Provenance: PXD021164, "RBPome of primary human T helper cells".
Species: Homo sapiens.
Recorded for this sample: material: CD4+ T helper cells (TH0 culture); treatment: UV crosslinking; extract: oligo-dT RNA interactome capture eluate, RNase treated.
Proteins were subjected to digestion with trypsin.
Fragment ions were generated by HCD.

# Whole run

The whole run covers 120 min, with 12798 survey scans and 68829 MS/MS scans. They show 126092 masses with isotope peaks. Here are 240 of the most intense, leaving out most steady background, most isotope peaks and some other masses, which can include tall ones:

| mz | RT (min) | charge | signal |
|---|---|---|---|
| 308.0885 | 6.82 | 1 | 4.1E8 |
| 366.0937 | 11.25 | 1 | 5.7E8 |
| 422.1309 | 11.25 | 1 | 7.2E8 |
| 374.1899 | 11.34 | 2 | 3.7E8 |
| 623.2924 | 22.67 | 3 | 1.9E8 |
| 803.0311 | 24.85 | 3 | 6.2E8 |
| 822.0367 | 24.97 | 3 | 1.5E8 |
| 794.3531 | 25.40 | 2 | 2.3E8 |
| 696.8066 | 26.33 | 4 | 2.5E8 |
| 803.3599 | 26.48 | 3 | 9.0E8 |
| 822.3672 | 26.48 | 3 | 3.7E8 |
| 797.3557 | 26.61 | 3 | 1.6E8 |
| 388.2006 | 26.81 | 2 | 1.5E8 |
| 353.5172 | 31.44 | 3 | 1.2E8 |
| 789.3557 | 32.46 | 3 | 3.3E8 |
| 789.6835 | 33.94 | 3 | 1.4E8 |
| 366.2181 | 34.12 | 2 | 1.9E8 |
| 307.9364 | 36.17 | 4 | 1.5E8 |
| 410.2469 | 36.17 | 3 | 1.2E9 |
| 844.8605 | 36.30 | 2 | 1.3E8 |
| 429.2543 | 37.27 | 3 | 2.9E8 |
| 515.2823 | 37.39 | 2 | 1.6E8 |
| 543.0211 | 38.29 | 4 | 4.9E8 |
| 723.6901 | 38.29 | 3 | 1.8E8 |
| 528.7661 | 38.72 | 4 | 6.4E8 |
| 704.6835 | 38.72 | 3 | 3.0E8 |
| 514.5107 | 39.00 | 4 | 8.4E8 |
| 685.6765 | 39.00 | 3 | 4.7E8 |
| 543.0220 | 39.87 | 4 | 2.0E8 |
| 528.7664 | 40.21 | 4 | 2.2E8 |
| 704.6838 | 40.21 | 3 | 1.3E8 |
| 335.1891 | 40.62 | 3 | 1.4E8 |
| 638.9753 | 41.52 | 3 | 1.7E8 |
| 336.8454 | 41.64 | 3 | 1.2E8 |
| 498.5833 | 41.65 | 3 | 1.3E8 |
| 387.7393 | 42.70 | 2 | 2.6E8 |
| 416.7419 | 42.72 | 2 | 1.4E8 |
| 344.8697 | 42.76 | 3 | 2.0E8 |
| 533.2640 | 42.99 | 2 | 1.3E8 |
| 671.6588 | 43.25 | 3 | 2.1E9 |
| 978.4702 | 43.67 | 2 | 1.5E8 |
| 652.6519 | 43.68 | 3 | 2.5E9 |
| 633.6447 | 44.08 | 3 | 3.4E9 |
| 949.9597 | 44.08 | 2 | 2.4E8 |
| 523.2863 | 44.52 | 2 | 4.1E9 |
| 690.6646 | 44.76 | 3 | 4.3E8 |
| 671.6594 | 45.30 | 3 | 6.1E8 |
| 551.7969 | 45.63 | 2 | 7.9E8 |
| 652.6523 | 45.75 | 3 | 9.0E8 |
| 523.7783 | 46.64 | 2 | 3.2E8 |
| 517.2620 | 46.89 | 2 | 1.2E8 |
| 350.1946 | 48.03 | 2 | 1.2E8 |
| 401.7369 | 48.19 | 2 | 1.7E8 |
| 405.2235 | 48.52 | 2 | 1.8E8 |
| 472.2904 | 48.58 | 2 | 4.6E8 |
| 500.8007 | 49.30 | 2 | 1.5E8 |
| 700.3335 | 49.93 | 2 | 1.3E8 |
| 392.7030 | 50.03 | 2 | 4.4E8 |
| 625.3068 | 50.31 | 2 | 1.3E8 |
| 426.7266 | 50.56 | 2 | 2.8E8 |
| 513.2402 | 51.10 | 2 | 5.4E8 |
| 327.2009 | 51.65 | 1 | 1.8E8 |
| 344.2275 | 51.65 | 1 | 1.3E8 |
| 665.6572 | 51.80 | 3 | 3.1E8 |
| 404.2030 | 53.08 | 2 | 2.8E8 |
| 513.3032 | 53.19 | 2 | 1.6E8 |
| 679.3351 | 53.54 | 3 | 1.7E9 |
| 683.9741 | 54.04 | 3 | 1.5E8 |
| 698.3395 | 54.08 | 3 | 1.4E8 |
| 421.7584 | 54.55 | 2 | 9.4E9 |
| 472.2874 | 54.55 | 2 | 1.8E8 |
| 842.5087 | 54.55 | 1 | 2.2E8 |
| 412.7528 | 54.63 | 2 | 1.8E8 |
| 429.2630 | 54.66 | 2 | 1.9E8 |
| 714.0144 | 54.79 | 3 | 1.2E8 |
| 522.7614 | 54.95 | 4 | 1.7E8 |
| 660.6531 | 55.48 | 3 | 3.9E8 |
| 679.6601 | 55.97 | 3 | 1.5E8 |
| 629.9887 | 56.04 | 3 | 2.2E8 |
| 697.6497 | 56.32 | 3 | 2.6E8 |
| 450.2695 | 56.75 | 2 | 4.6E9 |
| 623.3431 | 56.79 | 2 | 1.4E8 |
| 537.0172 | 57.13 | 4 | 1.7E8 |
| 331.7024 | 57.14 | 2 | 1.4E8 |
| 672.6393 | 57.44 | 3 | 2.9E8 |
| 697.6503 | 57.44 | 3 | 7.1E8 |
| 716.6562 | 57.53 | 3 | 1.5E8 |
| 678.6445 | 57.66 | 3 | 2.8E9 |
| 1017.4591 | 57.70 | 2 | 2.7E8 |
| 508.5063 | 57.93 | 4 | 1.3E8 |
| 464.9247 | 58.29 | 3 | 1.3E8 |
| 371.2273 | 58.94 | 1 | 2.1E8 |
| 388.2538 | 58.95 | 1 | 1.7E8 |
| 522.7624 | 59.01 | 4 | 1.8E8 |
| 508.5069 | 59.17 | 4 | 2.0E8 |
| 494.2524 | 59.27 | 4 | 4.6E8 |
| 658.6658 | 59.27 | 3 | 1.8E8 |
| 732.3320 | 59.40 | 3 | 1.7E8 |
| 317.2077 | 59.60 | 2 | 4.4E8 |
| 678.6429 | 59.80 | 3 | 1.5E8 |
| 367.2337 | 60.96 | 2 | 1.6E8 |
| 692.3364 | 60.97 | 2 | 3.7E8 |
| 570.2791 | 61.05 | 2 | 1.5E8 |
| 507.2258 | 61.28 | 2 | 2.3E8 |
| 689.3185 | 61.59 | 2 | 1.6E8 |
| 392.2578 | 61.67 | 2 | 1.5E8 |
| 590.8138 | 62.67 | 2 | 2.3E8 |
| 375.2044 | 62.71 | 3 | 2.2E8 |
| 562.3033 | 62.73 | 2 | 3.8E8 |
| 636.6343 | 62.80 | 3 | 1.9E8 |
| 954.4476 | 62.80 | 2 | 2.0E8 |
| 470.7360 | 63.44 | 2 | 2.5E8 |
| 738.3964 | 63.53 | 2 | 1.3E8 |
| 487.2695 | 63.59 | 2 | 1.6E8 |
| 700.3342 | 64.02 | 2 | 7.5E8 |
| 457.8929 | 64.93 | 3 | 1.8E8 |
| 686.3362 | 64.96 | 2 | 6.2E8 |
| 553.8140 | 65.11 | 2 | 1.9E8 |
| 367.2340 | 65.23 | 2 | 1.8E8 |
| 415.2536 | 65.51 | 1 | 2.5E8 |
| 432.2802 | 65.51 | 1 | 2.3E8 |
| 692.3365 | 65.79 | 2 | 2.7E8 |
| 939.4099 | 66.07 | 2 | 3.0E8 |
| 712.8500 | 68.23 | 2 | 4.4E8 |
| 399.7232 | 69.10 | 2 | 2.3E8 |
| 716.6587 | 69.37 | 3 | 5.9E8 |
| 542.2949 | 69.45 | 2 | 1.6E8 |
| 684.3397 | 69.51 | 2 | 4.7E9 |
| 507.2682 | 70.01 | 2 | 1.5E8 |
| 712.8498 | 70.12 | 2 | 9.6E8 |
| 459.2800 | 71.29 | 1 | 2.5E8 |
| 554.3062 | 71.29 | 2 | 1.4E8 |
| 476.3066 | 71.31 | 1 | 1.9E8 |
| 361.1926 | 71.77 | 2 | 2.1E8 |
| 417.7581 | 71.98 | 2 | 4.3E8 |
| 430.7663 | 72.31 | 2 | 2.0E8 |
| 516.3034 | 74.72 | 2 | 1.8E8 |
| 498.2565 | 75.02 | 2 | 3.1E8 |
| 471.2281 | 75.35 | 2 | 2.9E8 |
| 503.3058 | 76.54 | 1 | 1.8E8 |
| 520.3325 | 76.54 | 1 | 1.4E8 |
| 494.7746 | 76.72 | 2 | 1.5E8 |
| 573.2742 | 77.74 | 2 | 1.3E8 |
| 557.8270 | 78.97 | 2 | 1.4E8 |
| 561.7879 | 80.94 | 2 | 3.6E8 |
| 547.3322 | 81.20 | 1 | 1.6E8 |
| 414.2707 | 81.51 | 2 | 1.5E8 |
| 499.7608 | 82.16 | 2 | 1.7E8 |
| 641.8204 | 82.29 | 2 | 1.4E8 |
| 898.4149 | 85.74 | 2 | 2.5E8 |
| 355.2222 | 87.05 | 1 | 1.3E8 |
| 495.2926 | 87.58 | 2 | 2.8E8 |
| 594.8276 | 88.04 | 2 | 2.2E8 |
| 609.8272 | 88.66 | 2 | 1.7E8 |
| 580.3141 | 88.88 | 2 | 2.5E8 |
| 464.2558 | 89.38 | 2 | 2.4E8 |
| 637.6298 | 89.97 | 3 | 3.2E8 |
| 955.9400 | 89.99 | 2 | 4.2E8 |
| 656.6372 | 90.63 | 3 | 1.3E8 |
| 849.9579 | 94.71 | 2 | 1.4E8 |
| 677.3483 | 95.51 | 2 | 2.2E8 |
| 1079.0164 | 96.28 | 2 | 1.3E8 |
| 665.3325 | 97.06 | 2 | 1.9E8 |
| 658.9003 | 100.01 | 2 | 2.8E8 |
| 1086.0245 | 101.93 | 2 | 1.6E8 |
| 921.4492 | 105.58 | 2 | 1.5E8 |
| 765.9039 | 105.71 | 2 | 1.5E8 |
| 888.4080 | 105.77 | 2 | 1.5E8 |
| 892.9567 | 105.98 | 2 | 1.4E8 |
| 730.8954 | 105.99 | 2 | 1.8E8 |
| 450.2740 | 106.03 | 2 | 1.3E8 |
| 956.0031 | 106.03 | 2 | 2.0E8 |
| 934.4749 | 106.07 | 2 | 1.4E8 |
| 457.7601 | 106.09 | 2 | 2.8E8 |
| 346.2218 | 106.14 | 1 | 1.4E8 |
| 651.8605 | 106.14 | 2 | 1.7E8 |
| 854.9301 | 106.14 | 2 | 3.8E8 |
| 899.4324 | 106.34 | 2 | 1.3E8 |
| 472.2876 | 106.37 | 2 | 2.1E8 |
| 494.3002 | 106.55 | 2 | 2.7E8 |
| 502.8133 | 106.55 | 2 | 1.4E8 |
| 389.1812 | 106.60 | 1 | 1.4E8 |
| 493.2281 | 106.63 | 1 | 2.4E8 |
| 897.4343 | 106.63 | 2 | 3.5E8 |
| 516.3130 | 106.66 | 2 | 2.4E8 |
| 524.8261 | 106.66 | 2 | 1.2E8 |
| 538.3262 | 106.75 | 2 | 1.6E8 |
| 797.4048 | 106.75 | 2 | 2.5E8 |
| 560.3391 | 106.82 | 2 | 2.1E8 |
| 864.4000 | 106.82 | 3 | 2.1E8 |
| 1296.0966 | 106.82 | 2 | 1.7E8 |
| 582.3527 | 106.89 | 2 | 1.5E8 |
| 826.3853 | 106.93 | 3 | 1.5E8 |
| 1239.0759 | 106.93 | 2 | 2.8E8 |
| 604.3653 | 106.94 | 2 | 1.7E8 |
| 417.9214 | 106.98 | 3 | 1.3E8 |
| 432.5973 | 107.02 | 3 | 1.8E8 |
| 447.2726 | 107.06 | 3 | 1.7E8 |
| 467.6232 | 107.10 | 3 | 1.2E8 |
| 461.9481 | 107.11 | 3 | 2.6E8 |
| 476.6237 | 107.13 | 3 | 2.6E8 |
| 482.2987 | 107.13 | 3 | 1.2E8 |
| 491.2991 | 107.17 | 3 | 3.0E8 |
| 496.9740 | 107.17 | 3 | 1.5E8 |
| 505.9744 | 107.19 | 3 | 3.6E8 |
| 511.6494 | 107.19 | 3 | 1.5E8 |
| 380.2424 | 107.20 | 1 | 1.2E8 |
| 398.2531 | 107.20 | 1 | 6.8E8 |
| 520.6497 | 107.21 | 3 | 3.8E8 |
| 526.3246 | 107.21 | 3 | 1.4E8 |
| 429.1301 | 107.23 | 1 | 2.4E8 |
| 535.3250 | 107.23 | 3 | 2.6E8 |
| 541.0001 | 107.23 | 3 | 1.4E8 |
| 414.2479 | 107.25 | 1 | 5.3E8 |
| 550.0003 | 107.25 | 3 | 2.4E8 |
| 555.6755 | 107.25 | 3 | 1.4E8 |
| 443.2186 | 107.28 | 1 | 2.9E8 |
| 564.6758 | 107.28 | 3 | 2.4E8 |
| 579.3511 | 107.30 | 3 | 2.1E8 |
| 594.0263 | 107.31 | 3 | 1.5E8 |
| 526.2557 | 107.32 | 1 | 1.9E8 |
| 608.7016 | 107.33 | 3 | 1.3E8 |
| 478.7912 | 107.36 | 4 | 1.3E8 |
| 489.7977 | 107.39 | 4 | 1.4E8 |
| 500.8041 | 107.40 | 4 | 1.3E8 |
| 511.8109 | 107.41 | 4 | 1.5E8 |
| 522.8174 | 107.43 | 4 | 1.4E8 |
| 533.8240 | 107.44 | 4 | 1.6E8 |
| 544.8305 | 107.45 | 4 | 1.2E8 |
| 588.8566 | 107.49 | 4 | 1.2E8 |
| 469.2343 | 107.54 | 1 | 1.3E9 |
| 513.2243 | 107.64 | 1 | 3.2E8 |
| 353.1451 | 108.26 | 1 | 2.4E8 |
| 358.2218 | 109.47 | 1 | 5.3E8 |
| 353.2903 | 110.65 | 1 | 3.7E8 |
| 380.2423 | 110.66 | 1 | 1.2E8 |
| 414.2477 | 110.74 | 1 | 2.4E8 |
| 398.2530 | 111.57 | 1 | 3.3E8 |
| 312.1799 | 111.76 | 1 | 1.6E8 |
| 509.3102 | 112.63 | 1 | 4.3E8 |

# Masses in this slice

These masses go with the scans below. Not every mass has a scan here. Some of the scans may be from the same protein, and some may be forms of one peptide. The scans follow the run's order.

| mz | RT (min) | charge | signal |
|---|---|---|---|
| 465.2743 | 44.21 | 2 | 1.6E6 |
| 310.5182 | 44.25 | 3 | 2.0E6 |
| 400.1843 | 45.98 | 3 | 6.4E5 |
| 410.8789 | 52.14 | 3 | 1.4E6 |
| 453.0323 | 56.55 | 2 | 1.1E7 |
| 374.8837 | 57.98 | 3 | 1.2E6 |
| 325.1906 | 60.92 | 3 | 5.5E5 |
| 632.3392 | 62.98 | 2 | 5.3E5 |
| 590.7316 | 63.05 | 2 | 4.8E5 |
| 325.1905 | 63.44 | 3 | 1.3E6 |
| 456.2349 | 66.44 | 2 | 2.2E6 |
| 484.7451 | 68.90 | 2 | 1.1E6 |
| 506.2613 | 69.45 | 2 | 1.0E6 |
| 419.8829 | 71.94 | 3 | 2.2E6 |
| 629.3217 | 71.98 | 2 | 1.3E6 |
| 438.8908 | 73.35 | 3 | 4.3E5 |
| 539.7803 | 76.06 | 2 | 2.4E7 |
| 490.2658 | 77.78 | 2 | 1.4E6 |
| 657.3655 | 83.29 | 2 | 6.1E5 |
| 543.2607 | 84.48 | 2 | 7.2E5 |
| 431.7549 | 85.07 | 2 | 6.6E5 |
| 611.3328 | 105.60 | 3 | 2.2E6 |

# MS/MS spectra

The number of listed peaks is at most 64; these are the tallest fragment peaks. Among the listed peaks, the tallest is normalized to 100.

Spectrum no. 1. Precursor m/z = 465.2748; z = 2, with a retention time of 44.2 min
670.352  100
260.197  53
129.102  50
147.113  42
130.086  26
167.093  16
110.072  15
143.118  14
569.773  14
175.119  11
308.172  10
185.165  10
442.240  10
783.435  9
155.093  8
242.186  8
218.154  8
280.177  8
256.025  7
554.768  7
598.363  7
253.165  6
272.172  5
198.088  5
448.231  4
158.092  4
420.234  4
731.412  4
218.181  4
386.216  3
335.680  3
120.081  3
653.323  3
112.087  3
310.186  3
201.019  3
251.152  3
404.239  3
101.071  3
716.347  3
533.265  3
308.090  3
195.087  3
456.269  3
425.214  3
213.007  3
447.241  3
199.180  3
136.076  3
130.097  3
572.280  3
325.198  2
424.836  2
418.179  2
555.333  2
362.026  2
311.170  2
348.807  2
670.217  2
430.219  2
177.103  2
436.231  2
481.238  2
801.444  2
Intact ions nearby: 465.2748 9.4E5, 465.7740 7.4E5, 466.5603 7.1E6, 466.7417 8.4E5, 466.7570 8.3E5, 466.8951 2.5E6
Peak assignments: 112.087 imm. R-NH3 | 129.102 y1-H2O | 130.086 y1-NH3 | 143.118 a1 | 147.113 y1 | 242.186 y2-H2O | 260.197 y2 | 310.186 b2-NH3 | 335.680 b5²⁺ | 425.214 b3-NH3 | 442.240 b3 | 456.269 precursor-H2O²⁺ | 653.323 b5-NH3 | 670.352 b5 | 783.435 b6
Assignment: [+57.0215]-IRDIDLK
Estimated probability: 35%
Other contenders: IRD[+57.0215]IDLK (confidence 20%)
The site of the modification is ambiguous.

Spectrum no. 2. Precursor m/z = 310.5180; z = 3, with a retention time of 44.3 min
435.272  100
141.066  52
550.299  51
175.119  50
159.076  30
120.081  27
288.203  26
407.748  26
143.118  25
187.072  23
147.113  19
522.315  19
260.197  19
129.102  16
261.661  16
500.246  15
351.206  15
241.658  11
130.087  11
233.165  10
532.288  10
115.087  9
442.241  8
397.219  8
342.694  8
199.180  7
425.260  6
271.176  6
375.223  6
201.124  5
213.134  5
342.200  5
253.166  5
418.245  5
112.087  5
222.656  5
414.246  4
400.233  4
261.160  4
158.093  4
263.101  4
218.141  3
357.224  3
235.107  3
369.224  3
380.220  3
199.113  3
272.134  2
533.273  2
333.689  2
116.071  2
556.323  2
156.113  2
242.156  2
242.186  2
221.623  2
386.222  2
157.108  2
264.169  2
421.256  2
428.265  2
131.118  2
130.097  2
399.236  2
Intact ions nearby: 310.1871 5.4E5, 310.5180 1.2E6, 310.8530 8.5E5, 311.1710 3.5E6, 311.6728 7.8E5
Peak assignments: 112.087 imm. R-NH3 | 129.102 y1-H2O | 130.087 y1-NH3 | 147.113 y1 | 221.623 b4²⁺ | 242.186 y2-H2O | 260.197 y2 | 272.134 b2 | 357.224 a3 | 375.223 y3 | 414.246 a4 | 442.241 b4
Assignment: DRIGLDIK
Estimated probability: 40%
Other contenders: IRD[+57.0215]IDLK (confidence 25%); [+57.0215]-IRDIDLK (confidence 15%)

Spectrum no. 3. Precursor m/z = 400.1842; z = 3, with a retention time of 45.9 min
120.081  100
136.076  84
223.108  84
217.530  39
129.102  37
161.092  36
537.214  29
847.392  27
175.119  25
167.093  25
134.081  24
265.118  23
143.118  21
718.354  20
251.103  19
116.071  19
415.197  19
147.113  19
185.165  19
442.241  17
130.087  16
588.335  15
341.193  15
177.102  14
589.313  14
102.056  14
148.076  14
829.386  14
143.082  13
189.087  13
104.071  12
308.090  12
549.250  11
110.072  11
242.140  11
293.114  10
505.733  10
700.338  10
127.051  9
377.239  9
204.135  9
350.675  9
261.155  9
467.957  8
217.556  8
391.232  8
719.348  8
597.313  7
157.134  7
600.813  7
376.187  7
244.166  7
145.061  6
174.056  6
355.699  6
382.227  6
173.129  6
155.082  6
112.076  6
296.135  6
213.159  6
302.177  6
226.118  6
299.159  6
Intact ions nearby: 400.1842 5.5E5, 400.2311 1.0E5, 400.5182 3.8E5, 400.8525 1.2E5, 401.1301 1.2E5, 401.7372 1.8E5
Peak assignments: 102.056 imm. E | 110.072 imm. H | 120.081 imm. F | 129.102 y1-H2O | 130.087 y1-NH3 | 136.076 imm. Y | 147.113 y1 | 161.092 a2 | 189.087 b2 | 223.108 int(SY-CO) | 251.103 int(SY) | 265.118 int(YE-CO) | 293.114 int(YE) | 296.135 int(TH[+57.0215]) | 341.193 y2 | 350.675 y5-H2O²⁺ | 415.197 y6-H2O²⁺ | 442.241 y3 | 505.733 y7²⁺ | 549.250 y8²⁺ | 589.313 y4 | 700.338 y5-H2O | 718.354 y5 | 829.386 y6-H2O | 847.392 y6
Assignment: TSYEEFTH[+57.0215]K
Estimated probability: 75%

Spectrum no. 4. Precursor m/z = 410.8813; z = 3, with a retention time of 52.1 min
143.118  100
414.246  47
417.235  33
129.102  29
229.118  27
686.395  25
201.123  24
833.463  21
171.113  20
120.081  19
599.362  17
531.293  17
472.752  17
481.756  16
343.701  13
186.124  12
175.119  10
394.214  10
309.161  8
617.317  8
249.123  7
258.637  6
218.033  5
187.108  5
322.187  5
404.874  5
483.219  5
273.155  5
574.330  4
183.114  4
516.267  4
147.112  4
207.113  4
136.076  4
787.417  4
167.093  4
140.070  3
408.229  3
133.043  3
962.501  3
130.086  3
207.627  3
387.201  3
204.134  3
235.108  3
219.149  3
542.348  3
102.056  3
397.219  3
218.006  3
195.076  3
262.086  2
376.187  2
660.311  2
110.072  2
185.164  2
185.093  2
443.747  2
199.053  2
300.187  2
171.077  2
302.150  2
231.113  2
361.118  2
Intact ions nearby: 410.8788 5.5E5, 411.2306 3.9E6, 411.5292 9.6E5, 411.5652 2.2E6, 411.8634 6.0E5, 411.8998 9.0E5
Peak assignments: 110.072 imm. H | 120.081 imm. F | 175.119 y1 | 258.637 y3²⁺ | 309.161 y4²⁺ | 322.187 y2 | 394.214 y6²⁺ | 404.874 precursor-H2O³⁺ | 443.747 y7²⁺ | 483.219 b5-H2O | 516.267 y3 | 617.317 y4 | 787.417 y6
Assignment: QTDVGITH[+57.0215]FR
Estimated probability: 40%

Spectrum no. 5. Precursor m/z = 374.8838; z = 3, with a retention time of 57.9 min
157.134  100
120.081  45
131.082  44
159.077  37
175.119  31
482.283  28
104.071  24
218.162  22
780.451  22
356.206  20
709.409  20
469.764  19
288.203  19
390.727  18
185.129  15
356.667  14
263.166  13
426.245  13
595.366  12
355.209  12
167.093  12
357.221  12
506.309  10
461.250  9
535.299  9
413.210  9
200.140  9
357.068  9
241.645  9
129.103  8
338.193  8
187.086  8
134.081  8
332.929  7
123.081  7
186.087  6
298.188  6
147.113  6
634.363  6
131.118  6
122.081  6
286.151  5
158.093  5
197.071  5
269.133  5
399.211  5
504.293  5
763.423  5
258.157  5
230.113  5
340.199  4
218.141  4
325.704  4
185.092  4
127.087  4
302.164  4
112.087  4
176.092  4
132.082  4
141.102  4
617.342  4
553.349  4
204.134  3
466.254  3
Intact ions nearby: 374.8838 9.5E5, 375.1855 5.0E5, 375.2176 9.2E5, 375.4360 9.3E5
Peak assignments: 112.087 imm. R-NH3 | 131.082 int(SA-CO) | 157.134 a2 | 158.093 y1-NH3 | 159.077 int(SA) | 175.119 y1 | 185.129 b2 | 186.087 int(AN) | 230.113 int(SAA) | 241.645 y3²⁺ | 288.203 y2 | 298.188 y4²⁺ | 355.209 y5²⁺ | 390.727 y6²⁺ | 426.245 y7²⁺ | 461.250 y8-NH3²⁺ | 466.254 b9-NH3²⁺ | 469.764 y8²⁺ | 482.283 y3 | 535.299 int(NLH[+57.0215]L) | 595.366 y4 | 709.409 y5 | 763.423 y6-NH3 | 780.451 y6
Assignment: AISAANLH[+57.0215]LR
Estimated probability: 90%

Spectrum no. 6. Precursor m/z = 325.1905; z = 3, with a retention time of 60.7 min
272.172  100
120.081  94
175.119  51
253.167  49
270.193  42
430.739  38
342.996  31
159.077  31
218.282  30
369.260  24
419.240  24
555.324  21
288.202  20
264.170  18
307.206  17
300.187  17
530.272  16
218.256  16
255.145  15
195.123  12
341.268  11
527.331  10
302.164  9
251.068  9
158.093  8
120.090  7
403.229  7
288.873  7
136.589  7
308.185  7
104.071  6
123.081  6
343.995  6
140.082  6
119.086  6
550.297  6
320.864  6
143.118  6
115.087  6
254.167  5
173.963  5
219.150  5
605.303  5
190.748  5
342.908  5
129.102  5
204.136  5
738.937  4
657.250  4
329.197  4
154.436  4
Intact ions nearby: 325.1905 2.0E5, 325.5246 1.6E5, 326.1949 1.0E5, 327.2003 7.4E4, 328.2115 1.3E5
Peak assignments: 120.081 imm. F | 136.589 y2²⁺ | 158.093 y1-NH3 | 175.119 y1 | 253.167 b2-NH3 | 255.145 y2-NH3 | 270.193 b2 | 272.172 y2 | 341.268 a3 | 369.260 b3 | 419.240 y3 | 430.739 y6²⁺ | 527.331 a4 | 555.324 b4 | 605.303 y4
Assignment: LRVE[+57.0215]FPR
Estimated probability: 90%

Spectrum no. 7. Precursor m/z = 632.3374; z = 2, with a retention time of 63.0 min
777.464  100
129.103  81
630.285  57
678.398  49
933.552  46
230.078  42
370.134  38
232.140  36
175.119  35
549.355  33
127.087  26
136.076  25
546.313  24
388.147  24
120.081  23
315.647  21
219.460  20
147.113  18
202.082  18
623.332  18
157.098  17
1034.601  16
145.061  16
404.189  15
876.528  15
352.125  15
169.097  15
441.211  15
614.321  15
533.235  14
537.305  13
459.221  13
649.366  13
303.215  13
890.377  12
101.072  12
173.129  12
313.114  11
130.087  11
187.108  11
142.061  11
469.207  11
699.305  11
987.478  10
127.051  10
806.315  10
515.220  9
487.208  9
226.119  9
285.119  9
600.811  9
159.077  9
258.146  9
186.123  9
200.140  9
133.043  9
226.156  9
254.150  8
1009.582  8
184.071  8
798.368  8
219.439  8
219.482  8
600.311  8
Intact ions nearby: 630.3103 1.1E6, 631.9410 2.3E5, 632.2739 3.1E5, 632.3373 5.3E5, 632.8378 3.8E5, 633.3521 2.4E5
Peak assignments: 120.081 imm. F | 129.103 y1-H2O | 130.087 y1-NH3 | 145.061 a1 | 147.113 y1 | 157.098 int(GV) | 159.077 int(GT) | 202.082 a2 | 230.078 b2 | 258.146 int(TGV) | 303.215 y2 | 313.114 b3-H2O | 370.134 b4-H2O | 388.147 b4 | 469.207 b5-H2O | 537.305 y10-H2O²⁺ | 546.313 y10²⁺ | 549.355 y4 | 623.332 precursor-H2O²⁺ | 678.398 y5 | 777.464 y6 | 876.528 y7 | 933.552 y8 | 1034.601 y9
Assignment: D[+57.0215]GTGVVEFVRK
Estimated probability: 55%
Other contenders: [+57.0215]-DGTGVVEFVRK (confidence 35%)
The site of the modification is ambiguous.

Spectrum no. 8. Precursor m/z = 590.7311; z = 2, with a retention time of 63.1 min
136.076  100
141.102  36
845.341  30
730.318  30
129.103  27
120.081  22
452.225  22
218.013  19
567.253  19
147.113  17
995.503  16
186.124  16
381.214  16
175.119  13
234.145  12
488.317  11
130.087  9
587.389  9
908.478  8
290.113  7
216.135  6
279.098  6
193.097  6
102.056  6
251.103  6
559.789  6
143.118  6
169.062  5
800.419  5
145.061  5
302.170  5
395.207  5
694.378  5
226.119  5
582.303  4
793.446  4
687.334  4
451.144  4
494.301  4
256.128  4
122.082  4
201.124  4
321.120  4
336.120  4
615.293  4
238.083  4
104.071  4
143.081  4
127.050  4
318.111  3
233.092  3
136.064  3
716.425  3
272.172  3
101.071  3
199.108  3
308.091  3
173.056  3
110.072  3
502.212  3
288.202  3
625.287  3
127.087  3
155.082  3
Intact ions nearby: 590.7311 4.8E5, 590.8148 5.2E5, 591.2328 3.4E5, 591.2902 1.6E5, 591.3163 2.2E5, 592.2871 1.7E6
Peak assignments: 136.076 imm. Y | 145.061 a2 | 173.056 b2 | 175.119 y1 | 318.111 b3-H2O | 336.120 b3 | 395.207 y3 | 451.144 b4 | 567.253 y4 | 730.318 y5 | 845.341 y6
Assignment: DGYDYD[+57.0215]GYR
Estimated probability: 50%

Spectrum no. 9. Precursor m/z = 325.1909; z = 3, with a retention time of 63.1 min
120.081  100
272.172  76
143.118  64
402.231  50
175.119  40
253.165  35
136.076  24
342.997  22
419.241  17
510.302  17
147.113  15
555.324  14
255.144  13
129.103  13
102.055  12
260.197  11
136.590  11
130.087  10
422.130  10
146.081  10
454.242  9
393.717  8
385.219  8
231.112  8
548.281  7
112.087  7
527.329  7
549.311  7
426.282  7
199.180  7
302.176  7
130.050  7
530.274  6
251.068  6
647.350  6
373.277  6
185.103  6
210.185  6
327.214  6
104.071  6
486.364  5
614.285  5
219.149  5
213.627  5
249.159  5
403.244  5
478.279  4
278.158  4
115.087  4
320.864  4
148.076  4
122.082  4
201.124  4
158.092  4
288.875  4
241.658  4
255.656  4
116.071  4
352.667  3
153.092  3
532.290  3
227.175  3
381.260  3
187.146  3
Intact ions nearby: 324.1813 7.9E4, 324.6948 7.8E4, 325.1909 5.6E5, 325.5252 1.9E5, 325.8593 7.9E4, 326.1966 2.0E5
Same precursor as scan 6, but 2 min later. A modification may sit on another residue here, which would move the fragments between the two sites. Recurring here: scan 6's b4, y1, y2, y2²⁺ and y3.
Peak assignments: 102.055 imm. E | 112.087 imm. R-NH3 | 120.081 imm. F | 136.590 y2²⁺ | 143.118 a1 | 158.092 y1-NH3 | 175.119 y1 | 255.144 y2-NH3 | 272.172 y2 | 327.214 b2 | 385.219 int(RVE) | 393.717 y6-NH3²⁺ | 402.231 y6²⁺ | 419.241 y3 | 426.282 b3 | 527.329 a4 | 530.274 y4-H2O | 532.290 int(RVEF) | 548.281 y4 | 555.324 b4 | 647.350 y5
Assignment: [+57.0215]-LRVEFPR
Estimated probability: 85%

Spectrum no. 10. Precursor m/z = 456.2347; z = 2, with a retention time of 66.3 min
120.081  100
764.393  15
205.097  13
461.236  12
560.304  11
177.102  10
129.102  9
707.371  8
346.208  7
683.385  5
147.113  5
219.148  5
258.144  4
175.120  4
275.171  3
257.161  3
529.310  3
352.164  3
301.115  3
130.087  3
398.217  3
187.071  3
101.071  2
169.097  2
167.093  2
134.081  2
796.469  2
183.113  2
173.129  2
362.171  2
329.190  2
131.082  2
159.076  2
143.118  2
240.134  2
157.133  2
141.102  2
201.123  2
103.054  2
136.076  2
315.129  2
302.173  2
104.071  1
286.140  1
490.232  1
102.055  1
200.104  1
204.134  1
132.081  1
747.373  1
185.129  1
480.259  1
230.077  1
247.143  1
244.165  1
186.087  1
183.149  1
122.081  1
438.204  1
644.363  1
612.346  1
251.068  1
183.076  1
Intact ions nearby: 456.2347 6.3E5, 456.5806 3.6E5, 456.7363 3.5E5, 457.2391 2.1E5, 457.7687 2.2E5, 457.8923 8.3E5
Peak assignments: 101.071 imm. Q | 120.081 imm. F | 129.102 y1-H2O | 130.087 y1-NH3 | 147.113 y1 | 159.076 int(DA-CO) | 177.102 a2 | 187.071 int(DA) | 200.104 int(AQ) | 205.097 b2 | 219.148 int(FV-CO) | 247.143 int(FV) | 257.161 y2-H2O | 258.144 y2-NH3 | 275.171 y2 | 286.140 int(VDA) | 315.129 int(DAQ) | 346.208 y3 | 352.164 b3 | 362.171 int(FVD) | 461.236 y4 | 560.304 y5 | 707.371 y6 | 747.373 y7-NH3 | 764.393 y7
Assignment: FGFVDAQK
Estimated probability: 99%

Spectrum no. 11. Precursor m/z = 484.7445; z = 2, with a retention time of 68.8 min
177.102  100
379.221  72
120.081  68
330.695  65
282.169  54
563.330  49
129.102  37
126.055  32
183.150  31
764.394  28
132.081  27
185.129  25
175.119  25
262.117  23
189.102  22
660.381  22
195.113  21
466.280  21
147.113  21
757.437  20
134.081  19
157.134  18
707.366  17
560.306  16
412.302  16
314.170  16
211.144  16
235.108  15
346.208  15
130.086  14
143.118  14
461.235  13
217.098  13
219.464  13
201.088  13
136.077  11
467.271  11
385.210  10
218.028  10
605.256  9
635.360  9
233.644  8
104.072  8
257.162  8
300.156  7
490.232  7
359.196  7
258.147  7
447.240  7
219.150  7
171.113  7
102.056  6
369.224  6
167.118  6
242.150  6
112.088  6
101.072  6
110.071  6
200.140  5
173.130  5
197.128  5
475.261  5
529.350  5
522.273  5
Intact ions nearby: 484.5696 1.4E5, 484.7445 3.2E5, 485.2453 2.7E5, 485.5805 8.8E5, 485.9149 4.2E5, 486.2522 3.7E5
Relative to scan 10, this peptide measures about 57.02 Da heavier. Recurring here: scan 10's y1, y3, y4, y5, y6 and y7. Shifted by that mass: that scan's b2 to 262.117.
Peak assignments: 101.072 imm. Q | 120.081 imm. F | 129.102 y1-H2O | 130.086 y1-NH3 | 147.113 y1 | 177.102 a1 | 257.162 y2-H2O | 258.147 y2-NH3 | 262.117 b2 | 346.208 y3 | 461.235 y4 | 560.306 y5 | 707.366 y6 | 764.394 y7
Assignment: [+57.0215]-FGFVDAQK
Estimated probability: 85%

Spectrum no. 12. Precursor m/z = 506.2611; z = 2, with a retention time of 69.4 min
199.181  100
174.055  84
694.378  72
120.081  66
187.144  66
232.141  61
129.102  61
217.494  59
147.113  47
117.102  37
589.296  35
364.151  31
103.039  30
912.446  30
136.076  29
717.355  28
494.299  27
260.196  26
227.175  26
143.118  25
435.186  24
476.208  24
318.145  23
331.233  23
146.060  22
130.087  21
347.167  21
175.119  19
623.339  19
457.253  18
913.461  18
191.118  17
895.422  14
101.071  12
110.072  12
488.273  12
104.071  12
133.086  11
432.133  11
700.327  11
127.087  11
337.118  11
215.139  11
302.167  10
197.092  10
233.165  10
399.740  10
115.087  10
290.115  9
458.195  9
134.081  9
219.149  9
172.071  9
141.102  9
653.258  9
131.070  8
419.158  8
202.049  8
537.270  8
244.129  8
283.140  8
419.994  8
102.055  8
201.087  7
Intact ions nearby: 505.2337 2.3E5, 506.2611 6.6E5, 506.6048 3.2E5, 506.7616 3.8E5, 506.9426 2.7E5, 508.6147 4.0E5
Peak assignments: 102.055 imm. E | 129.102 y1-H2O | 130.087 y1-NH3 | 136.076 imm. Y | 147.113 y1 | 260.196 y2 | 318.145 b2 | 331.233 y3 | 364.151 int(AEY) | 419.158 int(W[+31.9898]AE) | 435.186 int(AEYA) | 494.299 y4 | 623.339 y5 | 694.378 y6 | 895.422 y7-NH3 | 912.446 y7
Assignment: VW[+31.9898]AEYALK
Estimated probability: 90%

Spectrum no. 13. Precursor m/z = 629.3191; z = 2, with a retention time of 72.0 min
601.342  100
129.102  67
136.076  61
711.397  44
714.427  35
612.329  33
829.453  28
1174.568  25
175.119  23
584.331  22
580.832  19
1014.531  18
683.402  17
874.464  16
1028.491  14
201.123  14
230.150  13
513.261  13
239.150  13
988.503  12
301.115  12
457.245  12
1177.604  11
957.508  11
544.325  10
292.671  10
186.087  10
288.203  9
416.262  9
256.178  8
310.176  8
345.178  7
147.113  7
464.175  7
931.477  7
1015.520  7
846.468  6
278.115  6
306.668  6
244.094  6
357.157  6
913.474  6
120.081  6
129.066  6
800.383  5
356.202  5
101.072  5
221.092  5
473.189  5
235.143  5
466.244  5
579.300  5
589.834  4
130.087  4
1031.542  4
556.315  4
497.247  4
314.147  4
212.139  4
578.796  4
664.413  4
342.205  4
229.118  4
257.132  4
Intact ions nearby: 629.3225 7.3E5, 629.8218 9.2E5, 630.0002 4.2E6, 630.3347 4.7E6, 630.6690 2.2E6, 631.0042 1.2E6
Peak assignments: 120.081 imm. F | 129.102 y1-H2O | 130.087 y1-NH3 | 136.076 imm. Y | 147.113 y1 | 212.139 b2-H2O | 230.150 b2 | 310.176 y2 | 345.178 b3 | 457.245 y3 | 556.315 y4 | 578.796 y9²⁺ | 579.300 y9²⁺+i | 800.383 y6 | 913.474 y7 | 1028.491 y8
Assignment: TKDIEDVFYK
Estimated probability: 99%
Further peaks fit a co-eluting peptide: VRPC[+57.0215]VVYGGADIGQQIR/3 at m/z 630.00, with 175.119 y1 | 256.178 b2 | 288.203 y2 | 416.262 y3 | 513.261 b4 | 544.325 y4 | 601.342 y5 | 612.329 b5 | 711.397 b6 | 714.427 y6 | 829.453 y7 | 874.464 b7 | 931.477 b8 | 957.508 y9 | 988.503 b9 | 1014.531 y10 | 1174.568 b11 | 1177.604 y11

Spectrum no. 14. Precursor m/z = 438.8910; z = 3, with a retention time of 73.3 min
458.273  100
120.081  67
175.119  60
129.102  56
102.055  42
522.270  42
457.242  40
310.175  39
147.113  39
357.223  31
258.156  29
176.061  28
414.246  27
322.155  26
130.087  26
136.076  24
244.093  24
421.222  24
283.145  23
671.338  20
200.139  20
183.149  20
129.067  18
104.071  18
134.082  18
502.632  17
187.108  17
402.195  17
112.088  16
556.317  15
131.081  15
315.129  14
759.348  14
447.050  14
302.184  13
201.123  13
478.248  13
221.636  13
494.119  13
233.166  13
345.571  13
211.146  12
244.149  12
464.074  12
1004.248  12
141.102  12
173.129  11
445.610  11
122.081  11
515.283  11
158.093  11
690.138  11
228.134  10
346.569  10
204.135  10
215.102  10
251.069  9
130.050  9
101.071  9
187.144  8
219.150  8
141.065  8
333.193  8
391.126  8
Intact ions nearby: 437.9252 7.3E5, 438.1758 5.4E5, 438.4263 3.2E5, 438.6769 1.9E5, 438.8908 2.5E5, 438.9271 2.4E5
Relative to scan 13, the neutral mass is about 57.03 Da heavier. Shared peaks include scan 13's y1, y2, y3 and y4. Moved by the same mass: scan 13's b3 to 402.195.
Peak assignments: 102.055 imm. E | 120.081 imm. F | 129.102 y1-H2O | 130.087 y1-NH3 | 131.081 a1 | 136.076 imm. Y | 147.113 y1 | 310.175 y2 | 402.195 b3 | 457.242 y3 | 515.283 b4 | 556.317 y4 | 671.338 y5 | 759.348 b6
Assignment: [+57.0215]-TKDIEDVFYK
Estimated probability: 65%
Other contenders: TKD[+57.0215]IEDVFYK (confidence 10%)
The site of the modification is ambiguous.

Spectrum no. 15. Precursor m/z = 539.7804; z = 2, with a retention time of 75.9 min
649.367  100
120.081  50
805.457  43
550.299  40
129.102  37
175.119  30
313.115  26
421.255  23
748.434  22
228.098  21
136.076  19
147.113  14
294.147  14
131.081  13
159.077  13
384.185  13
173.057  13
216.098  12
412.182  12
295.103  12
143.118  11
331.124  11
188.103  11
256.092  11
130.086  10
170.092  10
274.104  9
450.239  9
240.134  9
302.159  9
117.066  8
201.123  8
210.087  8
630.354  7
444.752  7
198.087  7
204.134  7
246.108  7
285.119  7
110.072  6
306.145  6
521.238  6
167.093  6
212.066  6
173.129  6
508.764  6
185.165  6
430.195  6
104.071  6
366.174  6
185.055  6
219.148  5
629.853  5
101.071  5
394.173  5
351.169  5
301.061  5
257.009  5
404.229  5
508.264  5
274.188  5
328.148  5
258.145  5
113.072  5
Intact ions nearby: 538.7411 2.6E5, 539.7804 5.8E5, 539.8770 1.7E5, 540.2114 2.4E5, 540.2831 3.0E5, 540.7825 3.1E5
Peak assignments: 120.081 imm. F | 131.081 int(GT-CO) | 159.077 int(GT) | 173.057 b2 | 175.119 y1 | 198.087 int(GTG-H2O) | 216.098 int(GTG) | 240.134 int(TGV-H2O) | 246.108 a3 | 256.092 b3-H2O | 258.145 int(TGV) | 274.104 b3 | 274.188 y2 | 313.115 b4-H2O | 331.124 b4 | 404.229 y3-NH3 | 412.182 b5-H2O | 421.255 y3 | 430.195 b5 | 444.752 y8-H2O²⁺ | 550.299 y4 | 649.367 y5 | 748.434 y6 | 805.457 y7
Assignment: DGTGVVEFVR
Estimated probability: 99%

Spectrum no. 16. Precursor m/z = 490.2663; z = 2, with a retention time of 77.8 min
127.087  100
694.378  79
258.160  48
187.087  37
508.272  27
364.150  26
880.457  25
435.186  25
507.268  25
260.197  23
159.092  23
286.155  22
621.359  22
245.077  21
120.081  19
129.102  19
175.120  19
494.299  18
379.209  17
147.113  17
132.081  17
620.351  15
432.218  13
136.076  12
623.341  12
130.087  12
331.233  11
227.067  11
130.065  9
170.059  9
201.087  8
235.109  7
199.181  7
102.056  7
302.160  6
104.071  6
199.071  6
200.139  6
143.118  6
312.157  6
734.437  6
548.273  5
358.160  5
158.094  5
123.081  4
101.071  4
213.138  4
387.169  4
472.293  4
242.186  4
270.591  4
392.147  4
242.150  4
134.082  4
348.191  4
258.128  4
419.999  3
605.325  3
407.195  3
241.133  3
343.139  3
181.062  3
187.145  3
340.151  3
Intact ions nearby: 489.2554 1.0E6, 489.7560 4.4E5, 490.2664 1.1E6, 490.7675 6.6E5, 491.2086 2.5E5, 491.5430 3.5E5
Compared with scan 12, this peptide measures about 31.99 Da lighter. The peaks in common include scan 12's y1, y2, y3, y4, y5 and y6. Shifted by that mass: scan 12's b2 to 286.155, y7 to 880.457.
Peak assignments: 102.056 imm. E | 129.102 y1-H2O | 130.087 y1-NH3 | 136.076 imm. Y | 147.113 y1 | 159.092 imm. W | 242.186 y2-H2O | 258.160 a2 | 260.197 y2 | 286.155 b2 | 331.233 y3 | 348.191 int(YAL) | 364.150 int(AEY) | 387.169 int(WAE) | 432.218 y7-NH3²⁺ | 435.186 int(AEYA) | 494.299 y4 | 605.325 y5-H2O | 623.341 y5 | 694.378 y6 | 880.457 y7
Assignment: VWAEYALK
Estimated probability: 99%
Further peaks fit a co-eluting peptide: EDIIQGFR/2 at m/z 489.26, with 175.120 y1 | 245.077 b2 | 358.160 b3 | 379.209 y3 | 507.268 y4 | 620.351 y5

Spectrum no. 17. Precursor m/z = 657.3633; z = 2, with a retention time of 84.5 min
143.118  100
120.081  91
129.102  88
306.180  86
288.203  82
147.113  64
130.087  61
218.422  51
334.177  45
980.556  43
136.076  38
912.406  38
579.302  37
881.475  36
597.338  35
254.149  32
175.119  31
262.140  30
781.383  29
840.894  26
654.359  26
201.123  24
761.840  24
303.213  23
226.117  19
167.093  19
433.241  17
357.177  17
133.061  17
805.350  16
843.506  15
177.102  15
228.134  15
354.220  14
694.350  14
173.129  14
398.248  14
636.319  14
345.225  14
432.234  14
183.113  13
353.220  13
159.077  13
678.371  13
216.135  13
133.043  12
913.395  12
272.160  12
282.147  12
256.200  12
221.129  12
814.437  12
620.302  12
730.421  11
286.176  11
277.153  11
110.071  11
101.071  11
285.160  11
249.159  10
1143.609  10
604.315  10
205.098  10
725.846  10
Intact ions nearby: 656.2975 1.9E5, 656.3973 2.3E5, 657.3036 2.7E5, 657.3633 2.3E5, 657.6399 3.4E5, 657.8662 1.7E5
Peak assignments: 136.076 imm. Y | 143.118 a1 | 175.119 y1 | 288.203 y2 | 306.180 a2 | 334.177 b2 | 432.234 y8-H2O²⁺ | 433.241 b3 | 597.338 y5 | 604.315 b5 | 814.437 b7 | 881.475 y8 | 980.556 y9 | 1143.609 y10
Assignment: [+57.0215]-IYVGNLPPDIR
Estimated probability: 85%

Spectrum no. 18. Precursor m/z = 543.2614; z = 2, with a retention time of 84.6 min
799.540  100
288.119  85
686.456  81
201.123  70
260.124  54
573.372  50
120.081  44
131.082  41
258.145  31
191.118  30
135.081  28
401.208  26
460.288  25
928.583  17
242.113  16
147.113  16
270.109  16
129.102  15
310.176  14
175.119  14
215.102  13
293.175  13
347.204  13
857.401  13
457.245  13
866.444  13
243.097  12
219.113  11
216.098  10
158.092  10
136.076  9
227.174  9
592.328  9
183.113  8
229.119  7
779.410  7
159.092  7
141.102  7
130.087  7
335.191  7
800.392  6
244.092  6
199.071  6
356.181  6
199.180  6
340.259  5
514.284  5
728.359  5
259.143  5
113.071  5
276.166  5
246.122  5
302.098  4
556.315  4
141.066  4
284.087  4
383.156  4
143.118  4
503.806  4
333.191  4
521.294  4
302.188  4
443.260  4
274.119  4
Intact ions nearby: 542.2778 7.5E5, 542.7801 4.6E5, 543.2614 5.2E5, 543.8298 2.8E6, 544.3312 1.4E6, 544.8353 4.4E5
Relative to scan 13, the neutral mass is about 172.12 Da lighter. The peaks in common include that scan's y1, y2, y3 and y4.
Peak assignments: 120.081 imm. F | 129.102 y1-H2O | 130.087 y1-NH3 | 136.076 imm. Y | 147.113 y1 | 201.123 a2 | 229.119 b2 | 310.176 y2 | 457.245 y3 | 556.315 y4 | 728.359 y5 | 857.401 y6
Assignment: DIED[+57.0215]VFYK
Estimated probability: 70%
Other contenders: DIE[+57.0215]DVFYK (confidence 5%)
The site of the modification is ambiguous.

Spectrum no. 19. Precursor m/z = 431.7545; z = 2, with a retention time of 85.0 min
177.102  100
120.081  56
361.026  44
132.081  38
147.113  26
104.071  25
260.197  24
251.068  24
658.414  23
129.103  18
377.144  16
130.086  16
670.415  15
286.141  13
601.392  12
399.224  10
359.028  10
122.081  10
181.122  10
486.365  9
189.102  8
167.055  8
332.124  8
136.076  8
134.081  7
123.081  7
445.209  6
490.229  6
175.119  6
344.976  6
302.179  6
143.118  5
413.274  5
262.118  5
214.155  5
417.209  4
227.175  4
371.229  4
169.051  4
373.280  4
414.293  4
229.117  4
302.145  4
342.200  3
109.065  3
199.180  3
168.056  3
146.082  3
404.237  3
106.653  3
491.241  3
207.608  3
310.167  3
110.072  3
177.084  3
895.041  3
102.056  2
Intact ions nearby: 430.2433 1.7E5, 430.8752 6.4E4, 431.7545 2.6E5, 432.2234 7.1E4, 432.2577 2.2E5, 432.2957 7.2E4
Peak assignments: 120.081 imm. F | 129.103 y1-H2O | 130.086 y1-NH3 | 147.113 y1 | 177.102 a1 | 199.180 int(LI-CO) | 227.175 int(LI) | 229.117 int(DL) | 260.197 y2 | 262.118 b2 | 286.141 int(GDL) | 342.200 int(DLI) | 373.280 y3 | 377.144 b3 | 399.224 int(GDLI) | 486.365 y4 | 490.229 b4 | 601.392 y5 | 658.414 y6
Assignment: [+57.0215]-FGDLILK
Estimated probability: 85%

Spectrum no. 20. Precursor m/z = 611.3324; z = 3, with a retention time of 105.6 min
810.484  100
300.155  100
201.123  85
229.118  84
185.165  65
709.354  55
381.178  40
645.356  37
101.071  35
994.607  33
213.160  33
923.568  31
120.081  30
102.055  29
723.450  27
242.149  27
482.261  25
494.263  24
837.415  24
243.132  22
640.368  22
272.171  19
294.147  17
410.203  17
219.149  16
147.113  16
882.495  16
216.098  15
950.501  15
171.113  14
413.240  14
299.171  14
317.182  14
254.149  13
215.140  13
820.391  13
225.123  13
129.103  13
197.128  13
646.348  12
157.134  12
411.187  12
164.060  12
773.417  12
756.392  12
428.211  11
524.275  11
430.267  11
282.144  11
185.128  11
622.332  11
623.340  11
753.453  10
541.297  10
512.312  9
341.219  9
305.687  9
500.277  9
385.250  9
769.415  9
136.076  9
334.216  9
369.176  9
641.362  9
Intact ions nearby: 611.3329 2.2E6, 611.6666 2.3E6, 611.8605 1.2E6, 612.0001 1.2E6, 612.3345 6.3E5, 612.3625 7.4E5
Peak assignments: 101.071 imm. Q | 102.055 imm. E | 129.103 y1-H2O | 147.113 y1 | 185.165 a2 | 213.160 b2 | 294.147 y2 | 299.171 int(LQG) | 317.182 y3-CH4SO | 341.219 b3 | 381.178 y3 | 410.203 y7-H2O²⁺ | 430.267 y4-CH4SO | 494.263 y4 | 622.332 y5 | 623.340 b6-NH3 | 640.368 b6 | 645.356 y6-CH4SO | 709.354 y6 | 753.453 b7 | 773.417 y7-CH4SO | 820.391 y7-NH3 | 837.415 y7 | 882.495 b8 | 950.501 y8
Assignment: VLQGLEIELQSQLSM[+15.9949]K
Estimated probability: 99%
Further peaks fit a co-eluting peptide: DIALSLPQLPR/2 at m/z 611.86, with 229.118 b2 | 272.171 y2 | 300.155 b3 | 413.240 b4 | 723.450 y6 | 810.484 y7 | 923.568 y8 | 994.607 y9

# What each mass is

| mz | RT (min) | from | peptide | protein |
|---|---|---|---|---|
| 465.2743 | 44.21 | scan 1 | [+57.0215]-IRDIDLK (only a guess) | SRSF1 (or a close relative), if the peptide is right |
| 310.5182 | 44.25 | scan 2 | DRIGLDIK (only a guess) | - |
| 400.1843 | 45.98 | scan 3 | TSYEEFTH[+57.0215]K (uncertain) | PRPF8, if the peptide is right |
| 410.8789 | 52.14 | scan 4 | QTDVGITH[+57.0215]FR (only a guess) | PRPF8, if the peptide is right |
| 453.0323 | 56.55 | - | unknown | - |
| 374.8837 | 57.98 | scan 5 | AISAANLH[+57.0215]LR | PRPF8 |
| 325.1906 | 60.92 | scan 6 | LRVE[+57.0215]FPR | SRSF1 (or a close relative) |
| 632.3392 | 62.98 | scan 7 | D[+57.0215]GTGVVEFVRK (site uncertain) | SRSF1 |
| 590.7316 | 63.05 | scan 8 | DGYDYD[+57.0215]GYR (uncertain) | SRSF1, if the peptide is right |
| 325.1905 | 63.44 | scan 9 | [+57.0215]-LRVEFPR | SRSF1 (or a close relative) |
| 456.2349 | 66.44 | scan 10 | FGFVDAQK | PRPF8 |
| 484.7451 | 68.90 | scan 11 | [+57.0215]-FGFVDAQK | PRPF8 |
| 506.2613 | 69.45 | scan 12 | VW[+31.9898]AEYALK | PRPF8 |
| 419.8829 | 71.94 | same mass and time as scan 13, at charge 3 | TKDIEDVFYK | SRSF1 |
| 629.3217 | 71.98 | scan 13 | TKDIEDVFYK | SRSF1 |
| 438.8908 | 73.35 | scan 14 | [+57.0215]-TKDIEDVFYK (uncertain) | SRSF1, if the peptide is right |
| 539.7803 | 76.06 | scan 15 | DGTGVVEFVR | SRSF1 |
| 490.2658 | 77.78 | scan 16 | VWAEYALK | PRPF8 |
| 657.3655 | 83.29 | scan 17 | [+57.0215]-IYVGNLPPDIR | SRSF1 |
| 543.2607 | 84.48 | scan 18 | DIED[+57.0215]VFYK (uncertain) | SRSF1, if the peptide is right |
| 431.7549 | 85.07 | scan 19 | [+57.0215]-FGDLILK | PRPF8 (or a close relative) |
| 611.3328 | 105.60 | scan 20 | VLQGLEIELQSQLSM[+15.9949]K | KRT16 (or a close relative), a contaminant |

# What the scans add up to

- Scans 5, 10, 11, 12, 16 and 19: 4 peptides of Pre-mRNA-processing-splicing factor 8 (PRPF8, Q6P2Q9). These scans cover residues 51-58, 1385-1392, 1902-1908 and 2077-2086 of its 2335 residues. 1 of the peptides could also come from a close relative. Scans 3 and 4 may belong here too.
- Scans 6, 7, 9, 13, 15 and 17: 5 peptides of Serine/arginine-rich splicing factor 1 (SRSF1, Q07955). These scans cover residues 18-38, 84-90 and 155-165 of its 248 residues. 1 of the peptides could also come from a close relative. Scans 1, 8, 14 and 18 may belong here too.